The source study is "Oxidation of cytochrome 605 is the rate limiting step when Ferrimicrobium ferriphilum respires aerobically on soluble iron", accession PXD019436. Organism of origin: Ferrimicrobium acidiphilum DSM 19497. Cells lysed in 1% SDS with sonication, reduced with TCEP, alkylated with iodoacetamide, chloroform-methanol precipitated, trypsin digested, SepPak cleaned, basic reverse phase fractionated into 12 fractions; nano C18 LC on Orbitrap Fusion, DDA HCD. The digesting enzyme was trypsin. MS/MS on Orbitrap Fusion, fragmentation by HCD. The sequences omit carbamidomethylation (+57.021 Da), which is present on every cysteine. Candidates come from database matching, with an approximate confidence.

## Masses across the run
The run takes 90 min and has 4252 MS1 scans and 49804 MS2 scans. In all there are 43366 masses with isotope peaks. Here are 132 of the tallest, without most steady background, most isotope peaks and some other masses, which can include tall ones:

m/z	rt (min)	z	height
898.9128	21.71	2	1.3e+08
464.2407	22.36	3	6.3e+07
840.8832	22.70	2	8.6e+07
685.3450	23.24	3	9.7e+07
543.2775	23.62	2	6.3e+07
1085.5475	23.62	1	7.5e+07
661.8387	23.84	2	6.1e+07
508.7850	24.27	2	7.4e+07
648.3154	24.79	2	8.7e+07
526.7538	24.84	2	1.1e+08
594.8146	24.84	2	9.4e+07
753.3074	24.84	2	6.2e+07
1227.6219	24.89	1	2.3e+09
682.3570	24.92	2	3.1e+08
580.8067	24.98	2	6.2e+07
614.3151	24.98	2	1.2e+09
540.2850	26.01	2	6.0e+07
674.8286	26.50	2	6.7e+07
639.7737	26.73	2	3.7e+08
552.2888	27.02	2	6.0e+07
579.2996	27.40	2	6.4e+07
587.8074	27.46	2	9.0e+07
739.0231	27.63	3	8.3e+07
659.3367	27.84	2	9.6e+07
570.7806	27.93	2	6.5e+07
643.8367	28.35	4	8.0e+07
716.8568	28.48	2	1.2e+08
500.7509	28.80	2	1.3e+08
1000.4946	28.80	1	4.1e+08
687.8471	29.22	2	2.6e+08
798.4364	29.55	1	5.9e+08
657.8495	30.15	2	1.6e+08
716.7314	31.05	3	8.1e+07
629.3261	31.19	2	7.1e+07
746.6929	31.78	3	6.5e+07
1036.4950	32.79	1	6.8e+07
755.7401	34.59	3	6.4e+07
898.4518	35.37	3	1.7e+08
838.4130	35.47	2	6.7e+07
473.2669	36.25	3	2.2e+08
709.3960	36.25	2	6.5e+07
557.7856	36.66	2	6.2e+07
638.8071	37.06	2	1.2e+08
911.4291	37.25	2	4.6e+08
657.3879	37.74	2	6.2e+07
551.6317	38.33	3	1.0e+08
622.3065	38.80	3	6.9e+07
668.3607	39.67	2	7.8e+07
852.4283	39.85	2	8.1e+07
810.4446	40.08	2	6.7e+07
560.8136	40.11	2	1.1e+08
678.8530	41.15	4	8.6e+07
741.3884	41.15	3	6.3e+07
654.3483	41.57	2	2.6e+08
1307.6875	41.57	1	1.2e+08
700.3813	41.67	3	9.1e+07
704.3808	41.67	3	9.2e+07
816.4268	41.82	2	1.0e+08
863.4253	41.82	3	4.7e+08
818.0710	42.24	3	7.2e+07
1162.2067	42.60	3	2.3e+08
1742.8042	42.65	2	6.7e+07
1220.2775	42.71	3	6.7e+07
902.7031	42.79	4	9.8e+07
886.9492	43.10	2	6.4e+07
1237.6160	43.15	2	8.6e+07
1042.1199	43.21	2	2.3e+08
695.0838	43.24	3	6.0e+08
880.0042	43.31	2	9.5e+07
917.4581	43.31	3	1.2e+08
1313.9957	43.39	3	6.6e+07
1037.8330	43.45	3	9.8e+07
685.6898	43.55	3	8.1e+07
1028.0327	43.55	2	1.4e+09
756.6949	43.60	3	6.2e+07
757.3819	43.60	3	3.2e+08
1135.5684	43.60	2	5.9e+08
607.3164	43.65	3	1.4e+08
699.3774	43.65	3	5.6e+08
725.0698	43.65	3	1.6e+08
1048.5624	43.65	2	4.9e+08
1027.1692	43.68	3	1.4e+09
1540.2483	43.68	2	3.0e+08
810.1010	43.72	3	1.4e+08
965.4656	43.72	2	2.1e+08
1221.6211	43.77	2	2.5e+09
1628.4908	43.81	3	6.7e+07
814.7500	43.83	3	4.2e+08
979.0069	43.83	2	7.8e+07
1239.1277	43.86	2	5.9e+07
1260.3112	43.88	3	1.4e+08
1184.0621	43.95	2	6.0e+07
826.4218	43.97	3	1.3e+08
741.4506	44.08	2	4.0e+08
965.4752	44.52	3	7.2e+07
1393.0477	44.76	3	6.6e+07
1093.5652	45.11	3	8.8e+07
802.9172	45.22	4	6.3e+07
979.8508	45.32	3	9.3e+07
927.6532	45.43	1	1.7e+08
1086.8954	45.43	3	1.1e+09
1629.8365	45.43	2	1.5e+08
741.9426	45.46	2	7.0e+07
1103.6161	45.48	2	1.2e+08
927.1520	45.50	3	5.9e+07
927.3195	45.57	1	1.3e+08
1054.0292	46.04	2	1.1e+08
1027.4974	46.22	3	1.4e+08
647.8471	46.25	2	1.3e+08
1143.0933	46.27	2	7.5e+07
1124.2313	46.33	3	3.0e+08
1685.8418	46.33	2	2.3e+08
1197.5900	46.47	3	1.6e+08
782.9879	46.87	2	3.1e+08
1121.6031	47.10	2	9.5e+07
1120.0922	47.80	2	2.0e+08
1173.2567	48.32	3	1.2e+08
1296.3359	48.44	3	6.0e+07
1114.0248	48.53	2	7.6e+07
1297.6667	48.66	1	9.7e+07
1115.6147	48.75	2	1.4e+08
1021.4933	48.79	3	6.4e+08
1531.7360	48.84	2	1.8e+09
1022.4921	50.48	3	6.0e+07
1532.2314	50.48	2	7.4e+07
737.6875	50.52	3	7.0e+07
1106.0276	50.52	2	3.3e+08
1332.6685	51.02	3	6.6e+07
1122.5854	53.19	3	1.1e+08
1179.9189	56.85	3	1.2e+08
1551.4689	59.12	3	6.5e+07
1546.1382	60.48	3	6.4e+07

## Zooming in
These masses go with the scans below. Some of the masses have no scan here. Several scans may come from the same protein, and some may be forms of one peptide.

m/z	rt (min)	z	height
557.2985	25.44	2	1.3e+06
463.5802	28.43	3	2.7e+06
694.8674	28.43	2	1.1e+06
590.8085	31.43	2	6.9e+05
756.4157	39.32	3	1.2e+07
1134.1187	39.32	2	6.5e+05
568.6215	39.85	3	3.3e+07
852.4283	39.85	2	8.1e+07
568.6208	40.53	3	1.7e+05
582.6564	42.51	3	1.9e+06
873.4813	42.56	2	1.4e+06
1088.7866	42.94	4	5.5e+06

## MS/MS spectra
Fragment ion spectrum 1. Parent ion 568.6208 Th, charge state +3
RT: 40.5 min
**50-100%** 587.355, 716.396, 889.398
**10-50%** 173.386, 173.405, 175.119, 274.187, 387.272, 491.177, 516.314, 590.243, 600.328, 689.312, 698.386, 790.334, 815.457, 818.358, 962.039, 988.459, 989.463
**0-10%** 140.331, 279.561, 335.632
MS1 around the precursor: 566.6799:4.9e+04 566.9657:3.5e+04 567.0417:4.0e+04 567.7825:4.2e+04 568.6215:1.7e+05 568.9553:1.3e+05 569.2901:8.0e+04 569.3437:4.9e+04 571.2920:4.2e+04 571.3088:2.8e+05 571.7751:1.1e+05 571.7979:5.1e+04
Interpretation: VPYDDVEAVEAEIVR
How sure: confident, 99%
Peaks accounted for: 175.12 [y_1], 274.19 [y_2], 387.27 [y_3], 491.18 [int. PYDD], 516.31 [y_4], 587.36 [y_5], 590.24 [b_5], 689.31 [b_6], 698.39 [y_6-18], 716.40 [y_6], 815.46 [y_7], 818.36 [b_7], 889.40 [b_8], 988.46 [b_9]

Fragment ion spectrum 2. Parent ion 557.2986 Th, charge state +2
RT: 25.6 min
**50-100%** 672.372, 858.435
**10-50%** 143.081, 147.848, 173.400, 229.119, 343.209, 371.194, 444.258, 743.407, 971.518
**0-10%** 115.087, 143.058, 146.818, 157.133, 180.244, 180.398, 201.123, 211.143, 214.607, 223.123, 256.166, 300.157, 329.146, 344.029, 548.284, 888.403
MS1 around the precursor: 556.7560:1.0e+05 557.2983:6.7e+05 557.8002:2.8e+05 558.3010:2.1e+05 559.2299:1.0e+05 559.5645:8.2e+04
Interpretation: AAIDAN[Deamidated]ITPAR
How sure: probable, 95%
Peaks accounted for: 115.09 [a_2], 143.08 [b_2], 201.12 [int. ID-28], 229.12 [int. ID], 256.17 [b_3], 300.16 [int. AID], 343.21 [y_3], 371.19 [b_4], 444.26 [y_4], 672.37 [y_6], 743.41 [y_7], 858.44 [y_8], 971.52 [y_9]

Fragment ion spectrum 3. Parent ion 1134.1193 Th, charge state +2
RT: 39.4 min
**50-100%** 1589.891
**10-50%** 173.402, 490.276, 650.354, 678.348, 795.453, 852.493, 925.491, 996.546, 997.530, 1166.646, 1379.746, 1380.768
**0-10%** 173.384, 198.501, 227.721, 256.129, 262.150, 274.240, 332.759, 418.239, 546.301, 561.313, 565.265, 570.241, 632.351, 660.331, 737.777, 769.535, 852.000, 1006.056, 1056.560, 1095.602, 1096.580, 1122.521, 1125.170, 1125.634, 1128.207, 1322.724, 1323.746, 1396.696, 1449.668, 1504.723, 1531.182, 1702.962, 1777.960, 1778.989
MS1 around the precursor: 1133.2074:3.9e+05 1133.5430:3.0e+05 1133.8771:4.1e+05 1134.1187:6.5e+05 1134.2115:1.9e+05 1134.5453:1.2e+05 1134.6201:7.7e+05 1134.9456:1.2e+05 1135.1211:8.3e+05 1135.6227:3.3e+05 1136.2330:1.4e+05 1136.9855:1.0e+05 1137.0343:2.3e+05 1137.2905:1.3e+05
Interpretation: GVTSGYLPLGGVAVAGHVAAPFAR
How sure: probable, 90%
Peaks accounted for: 490.28 [y_4], 561.31 [y_5], 565.27 [b_6], 632.35 [y_6], 650.35 [a_7], 660.33 [b_7-18], 678.35 [b_7], 795.45 [y_17^2], 852.00 [y_18^2], 925.49 [y_9], 996.55 [y_10], 1095.60 [y_11], 1166.65 [y_12], 1322.72 [y_14], 1379.75 [y_15], 1589.89 [y_17], 1702.96 [y_18], 1777.96 [b_20]

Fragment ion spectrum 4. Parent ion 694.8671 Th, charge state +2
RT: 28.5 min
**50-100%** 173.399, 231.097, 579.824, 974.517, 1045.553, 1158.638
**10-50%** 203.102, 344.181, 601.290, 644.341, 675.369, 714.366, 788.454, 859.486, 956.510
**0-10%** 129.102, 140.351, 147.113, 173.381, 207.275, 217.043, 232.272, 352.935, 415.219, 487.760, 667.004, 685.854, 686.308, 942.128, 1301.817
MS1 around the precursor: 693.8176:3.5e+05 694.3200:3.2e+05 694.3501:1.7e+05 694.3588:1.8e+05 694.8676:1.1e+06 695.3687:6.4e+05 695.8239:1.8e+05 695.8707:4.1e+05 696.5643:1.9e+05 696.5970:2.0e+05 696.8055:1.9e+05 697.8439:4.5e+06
Interpretation: TEIADAIAEQ[Deamidated]AKK
How sure: probable, 90%
Peaks accounted for: 129.10 [y_1-18], 147.11 [y_1], 203.10 [a_2], 231.10 [b_2], 344.18 [b_3], 415.22 [b_4], 487.76 [y_9^2], 579.82 [y_11^2], 601.29 [b_6], 644.34 [y_12^2], 675.37 [y_6], 685.85 [precursor-18^2], 714.37 [b_7], 788.45 [y_7], 859.49 [y_8], 956.51 [y_9-18], 974.52 [y_9], 1045.55 [y_10], 1158.64 [y_11]

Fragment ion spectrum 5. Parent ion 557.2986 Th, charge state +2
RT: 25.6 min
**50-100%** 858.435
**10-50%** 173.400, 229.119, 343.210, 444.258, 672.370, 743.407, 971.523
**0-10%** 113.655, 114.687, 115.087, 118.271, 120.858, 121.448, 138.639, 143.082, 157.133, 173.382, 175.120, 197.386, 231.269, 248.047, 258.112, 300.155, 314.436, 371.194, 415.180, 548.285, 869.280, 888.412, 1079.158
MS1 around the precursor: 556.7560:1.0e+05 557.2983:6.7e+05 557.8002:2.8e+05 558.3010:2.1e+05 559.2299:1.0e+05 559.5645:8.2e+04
Same precursor as scan 2 and at about the same time. Recurring here: scan 2's b_2, b_4, y_3, y_4, y_6, y_7, y_8 and y_9.
Interpretation: AAIDAN[Deamidated]ITPAR
How sure: probable, 95%
Peaks accounted for: 115.09 [a_2], 143.08 [b_2], 175.12 [y_1], 229.12 [int. ID], 300.16 [int. AID], 343.21 [y_3], 371.19 [b_4], 444.26 [y_4], 672.37 [y_6], 743.41 [y_7], 858.44 [y_8], 971.52 [y_9]

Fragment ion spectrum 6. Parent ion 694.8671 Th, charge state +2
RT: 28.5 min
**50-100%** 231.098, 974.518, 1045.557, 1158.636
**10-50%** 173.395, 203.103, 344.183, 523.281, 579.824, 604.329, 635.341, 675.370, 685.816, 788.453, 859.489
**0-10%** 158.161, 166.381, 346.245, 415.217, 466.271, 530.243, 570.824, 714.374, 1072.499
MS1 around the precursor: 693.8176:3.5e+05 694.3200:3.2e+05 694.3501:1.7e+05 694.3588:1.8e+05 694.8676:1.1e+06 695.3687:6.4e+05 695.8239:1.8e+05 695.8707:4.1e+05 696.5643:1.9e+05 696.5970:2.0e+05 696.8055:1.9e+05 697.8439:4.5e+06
The same precursor as scan 4 and at about the same time. Recurring here: that scan's b_7, y_6, y_7, y_8, y_9, y_10, y_11 and y_11^2.
Interpretation: TEIADAIAEQ[Deamidated]AKK
How sure: probable, 95%
Peaks accounted for: 203.10 [a_2], 231.10 [b_2], 344.18 [b_3], 346.25 [y_3], 415.22 [b_4], 523.28 [y_10^2], 530.24 [b_5], 570.82 [y_11-18^2], 579.82 [y_11^2], 604.33 [y_5], 635.34 [y_12-18^2], 675.37 [y_6], 714.37 [b_7], 788.45 [y_7], 859.49 [y_8], 974.52 [y_9], 1045.56 [y_10], 1158.64 [y_11]

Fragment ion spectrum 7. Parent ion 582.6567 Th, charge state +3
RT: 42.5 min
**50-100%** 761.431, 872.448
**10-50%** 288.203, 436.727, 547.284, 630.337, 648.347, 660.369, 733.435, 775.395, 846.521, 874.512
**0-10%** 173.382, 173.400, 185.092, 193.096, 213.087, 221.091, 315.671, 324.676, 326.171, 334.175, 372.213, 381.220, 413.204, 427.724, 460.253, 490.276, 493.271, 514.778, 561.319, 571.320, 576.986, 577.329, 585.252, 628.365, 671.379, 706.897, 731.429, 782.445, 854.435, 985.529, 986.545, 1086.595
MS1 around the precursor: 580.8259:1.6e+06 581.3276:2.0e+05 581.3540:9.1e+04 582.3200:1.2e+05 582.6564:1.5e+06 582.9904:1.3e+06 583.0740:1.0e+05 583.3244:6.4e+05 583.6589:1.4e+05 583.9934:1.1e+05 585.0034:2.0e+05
Interpretation: RGYLASLLPDLSGDLR
How sure: confident, 99%
Peaks accounted for: 185.09 [int. PD-28], 193.10 [int. GY-28], 213.09 [int. PD], 221.09 [int. GY], 288.20 [y_2], 315.67 [b_6-18^2], 324.68 [b_6^2], 326.17 [int. LPD], 334.18 [int. GYL], 372.21 [b_7-18^2], 381.22 [b_7^2], 413.20 [int. PDLS], 427.72 [y_8-18^2], 436.73 [y_8^2], 460.25 [y_4], 490.28 [b_4], 493.27 [y_9^2], 547.28 [y_5], 561.32 [b_5], 576.99 [precursor-17^3], 585.25 [int. PDLSGD], 630.34 [b_6-18], 648.35 [b_6], 660.37 [y_6], 733.44 [a_7], 761.43 [b_7], 775.40 [y_7], 846.52 [a_8], 854.44 [y_8-18], 872.45 [y_8], 874.51 [b_8], 985.53 [y_9], 1086.60 [b_10]

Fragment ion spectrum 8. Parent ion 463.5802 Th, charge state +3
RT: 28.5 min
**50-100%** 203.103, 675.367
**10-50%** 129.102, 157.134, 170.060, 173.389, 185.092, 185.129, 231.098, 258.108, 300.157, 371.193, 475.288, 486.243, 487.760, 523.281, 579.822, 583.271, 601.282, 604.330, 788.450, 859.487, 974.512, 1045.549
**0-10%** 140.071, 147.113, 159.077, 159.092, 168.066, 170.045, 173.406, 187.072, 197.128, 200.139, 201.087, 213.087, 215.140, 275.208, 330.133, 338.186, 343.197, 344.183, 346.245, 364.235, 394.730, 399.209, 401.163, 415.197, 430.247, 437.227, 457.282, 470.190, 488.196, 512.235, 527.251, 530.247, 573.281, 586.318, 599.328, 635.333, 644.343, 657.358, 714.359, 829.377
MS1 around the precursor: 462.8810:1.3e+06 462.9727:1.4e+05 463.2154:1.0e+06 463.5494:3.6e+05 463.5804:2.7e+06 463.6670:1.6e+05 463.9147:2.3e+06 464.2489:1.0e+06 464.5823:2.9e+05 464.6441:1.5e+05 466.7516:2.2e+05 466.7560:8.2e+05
The same neutral mass as scan 4, at another charge and at about the same time. The peaks in common include that scan's y_6, y_7, y_8, y_9, y_9^2, y_10, y_11^2 and y_12^2.
Interpretation: TEIADAIAEQ[Deamidated]AKK
How sure: confident, 99%
Peaks accounted for: 129.10 [y_1-18], 147.11 [y_1], 157.13 [int. IA-28], 159.08 [int. AD-28], 185.13 [int. IA], 187.07 [int. AD], 200.14 [int. AK], 201.09 [int. AE], 203.10 [a_2], 213.09 [b_2-18], 231.10 [b_2], 258.11 [int. ADA], 275.21 [y_2], 300.16 [int. IAD], 338.19 [y_6^2], 344.18 [b_3], 346.25 [y_3], 371.19 [int. IADA], 394.73 [y_7^2], 401.16 [int. AEQ[Deamidated]A], 430.25 [y_8^2], 475.29 [y_4], 487.76 [y_9^2], 512.24 [b_5-18], 523.28 [y_10^2], 530.25 [b_5], 579.82 [y_11^2], 583.27 [b_6-18], 586.32 [y_5-18], 601.28 [b_6], 604.33 [y_5], 635.33 [y_12-18^2], 644.34 [y_12^2], 657.36 [y_6-18], 675.37 [y_6], 714.36 [b_7], 788.45 [y_7], 859.49 [y_8], 974.51 [y_9], 1045.55 [y_10]

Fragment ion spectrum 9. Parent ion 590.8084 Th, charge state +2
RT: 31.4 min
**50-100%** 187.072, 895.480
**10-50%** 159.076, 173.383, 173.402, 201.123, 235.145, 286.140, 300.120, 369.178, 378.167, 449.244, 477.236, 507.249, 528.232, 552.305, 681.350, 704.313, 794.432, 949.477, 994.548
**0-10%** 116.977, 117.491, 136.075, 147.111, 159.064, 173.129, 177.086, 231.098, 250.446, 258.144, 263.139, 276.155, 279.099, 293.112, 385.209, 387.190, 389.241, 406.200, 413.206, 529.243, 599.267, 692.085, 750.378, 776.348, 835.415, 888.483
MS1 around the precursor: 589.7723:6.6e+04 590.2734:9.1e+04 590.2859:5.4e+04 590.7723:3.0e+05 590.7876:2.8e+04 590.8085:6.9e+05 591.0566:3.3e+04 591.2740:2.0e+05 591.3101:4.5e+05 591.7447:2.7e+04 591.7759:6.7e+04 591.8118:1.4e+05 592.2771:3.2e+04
Interpretation: DAVTIEYIEK
How sure: confident, 99%
Peaks accounted for: 136.08 [Imm-Y], 147.11 [y_1], 159.08 [a_2], 173.13 [int. VT-28], 187.07 [b_2], 201.12 [int. VT], 258.14 [a_3], 276.16 [y_2], 286.14 [b_3], 293.11 [int. EY], 369.18 [b_4-18], 387.19 [b_4], 389.24 [y_3], 406.20 [int. IEY], 507.25 [int. TIEY], 552.31 [y_4], 681.35 [y_5], 794.43 [y_6], 895.48 [y_7], 994.55 [y_8]

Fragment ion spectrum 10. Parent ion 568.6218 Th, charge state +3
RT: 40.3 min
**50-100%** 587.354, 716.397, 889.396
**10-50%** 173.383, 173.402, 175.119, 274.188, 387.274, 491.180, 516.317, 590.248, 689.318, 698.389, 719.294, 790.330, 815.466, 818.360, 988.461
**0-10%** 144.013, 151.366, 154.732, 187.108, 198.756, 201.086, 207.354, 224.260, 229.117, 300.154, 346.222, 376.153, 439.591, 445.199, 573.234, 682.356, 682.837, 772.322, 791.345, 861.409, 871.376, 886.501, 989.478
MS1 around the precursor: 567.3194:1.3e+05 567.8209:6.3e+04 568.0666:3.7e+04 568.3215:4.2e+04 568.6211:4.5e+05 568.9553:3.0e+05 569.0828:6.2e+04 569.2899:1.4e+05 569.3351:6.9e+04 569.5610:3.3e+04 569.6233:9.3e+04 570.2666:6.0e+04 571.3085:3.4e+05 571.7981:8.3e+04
The same precursor as scan 1 and at about the same time. Shared peaks include scan 1's b_9, y_1, y_2, y_3, y_4, y_5, y_6 and y_7.
Interpretation: VPYDDVEAVEAEIVR
How sure: confident, 99%
Peaks accounted for: 175.12 [y_1], 201.09 [int. EA], 229.12 [int. VE], 274.19 [y_2], 300.15 [int. VEA], 376.15 [int. PYD], 387.27 [y_3], 491.18 [int. PYDD], 516.32 [y_4], 587.35 [y_5], 590.25 [b_5], 689.32 [b_6], 698.39 [y_6-18], 716.40 [y_6], 719.29 [int. PYDDVE], 815.47 [y_7], 818.36 [b_7], 886.50 [y_8], 889.40 [b_8], 988.46 [b_9]

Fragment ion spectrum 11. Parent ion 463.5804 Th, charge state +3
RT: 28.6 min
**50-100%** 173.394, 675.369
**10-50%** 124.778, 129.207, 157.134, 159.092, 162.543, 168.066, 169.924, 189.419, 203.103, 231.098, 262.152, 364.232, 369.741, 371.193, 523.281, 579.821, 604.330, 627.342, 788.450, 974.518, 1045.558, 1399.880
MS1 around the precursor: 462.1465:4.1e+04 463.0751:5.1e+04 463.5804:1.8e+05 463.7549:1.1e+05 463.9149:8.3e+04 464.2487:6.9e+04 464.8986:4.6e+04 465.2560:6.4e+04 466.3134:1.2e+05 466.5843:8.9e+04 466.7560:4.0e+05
Same neutral mass as scan 4, at another charge and at about the same time. Recurring here: that scan's b_2, y_6, y_7, y_9, y_10 and y_11^2.
Interpretation: TEIADAIAEQ[Deamidated]AKK
How sure: probable, 95%
Peaks accounted for: 203.10 [a_2], 231.10 [b_2], 371.19 [int. IADA], 523.28 [y_10^2], 579.82 [y_11^2], 604.33 [y_5], 675.37 [y_6], 788.45 [y_7], 974.52 [y_9], 1045.56 [y_10]

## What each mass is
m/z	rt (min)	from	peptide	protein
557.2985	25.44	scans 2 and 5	AAIDAN[Deamidated]ITPAR	gatB
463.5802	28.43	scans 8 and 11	TEIADAIAEQ[Deamidated]AKK	bioK2
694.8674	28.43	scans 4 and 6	TEIADAIAEQ[Deamidated]AKK	bioK2
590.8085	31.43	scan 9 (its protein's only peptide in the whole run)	DAVTIEYIEK	gltB2 (rests on one peptide)
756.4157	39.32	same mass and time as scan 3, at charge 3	GVTSGYLPLGGVAVAGHVAAPFAR	bioK2
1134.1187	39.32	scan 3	GVTSGYLPLGGVAVAGHVAAPFAR	bioK2
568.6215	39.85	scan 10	VPYDDVEAVEAEIVR	bioK2
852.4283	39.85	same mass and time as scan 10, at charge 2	VPYDDVEAVEAEIVR	bioK2
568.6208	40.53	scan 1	VPYDDVEAVEAEIVR	bioK2
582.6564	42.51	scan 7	RGYLASLLPDLSGDLR	gatB
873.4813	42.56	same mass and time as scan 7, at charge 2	RGYLASLLPDLSGDLR	gatB
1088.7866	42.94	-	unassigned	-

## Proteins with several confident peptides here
- Scans 1, 3, 4, 6, 8, 10 and 11: 3 peptides of L-lysine--8-amino-7-oxononanoate transaminase (bioK2, A0A0D8FS89). These scans cover residues 54-66, 168-182 and 257-280 of its 419 residues.
- Scans 2, 5 and 7: 2 peptides of Aspartyl/glutamyl-tRNA(Asn/Gln) amidotransferase subunit B (gatB, A0A0D8FYL8). These scans cover residues 314-329 and 343-353 of its 487 residues.